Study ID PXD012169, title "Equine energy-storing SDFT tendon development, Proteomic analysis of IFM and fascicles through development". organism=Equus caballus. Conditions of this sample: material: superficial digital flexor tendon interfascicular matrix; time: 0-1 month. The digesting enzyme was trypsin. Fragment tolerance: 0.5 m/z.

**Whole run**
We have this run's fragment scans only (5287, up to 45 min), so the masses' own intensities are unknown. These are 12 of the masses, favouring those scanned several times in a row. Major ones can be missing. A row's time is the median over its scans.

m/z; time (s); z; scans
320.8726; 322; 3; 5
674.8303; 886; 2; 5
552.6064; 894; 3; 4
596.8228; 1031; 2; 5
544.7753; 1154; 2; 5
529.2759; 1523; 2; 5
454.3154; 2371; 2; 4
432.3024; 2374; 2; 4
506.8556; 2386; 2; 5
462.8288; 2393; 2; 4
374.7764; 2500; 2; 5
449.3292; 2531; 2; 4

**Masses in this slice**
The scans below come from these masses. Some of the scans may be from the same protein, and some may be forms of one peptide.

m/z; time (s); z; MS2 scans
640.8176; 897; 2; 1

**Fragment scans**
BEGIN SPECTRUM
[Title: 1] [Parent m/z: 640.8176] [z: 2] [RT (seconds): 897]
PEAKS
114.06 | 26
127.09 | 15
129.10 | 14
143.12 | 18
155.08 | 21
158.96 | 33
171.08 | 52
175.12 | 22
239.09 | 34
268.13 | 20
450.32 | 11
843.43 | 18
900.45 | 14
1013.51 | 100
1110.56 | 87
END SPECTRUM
Peptide call: GLP(ox)GPP(ox)GPQGESR (20%) / GLPGP(ox)P(ox)GPQGESR (15%)
The site of the modification is ambiguous.
Protein: Collagen alpha-1(XII) chain (COL12A1, A0A3Q2HPX3), if the peptide is right
Fragment assignments (top candidate): 143.12 a2, 171.08 b2, 175.12 y1, 843.43 y8, 1110.56 y11

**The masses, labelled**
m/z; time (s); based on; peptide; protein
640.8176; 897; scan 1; GLP(ox)GPP(ox)GPQGESR (only a guess); COL12A1, if the peptide is right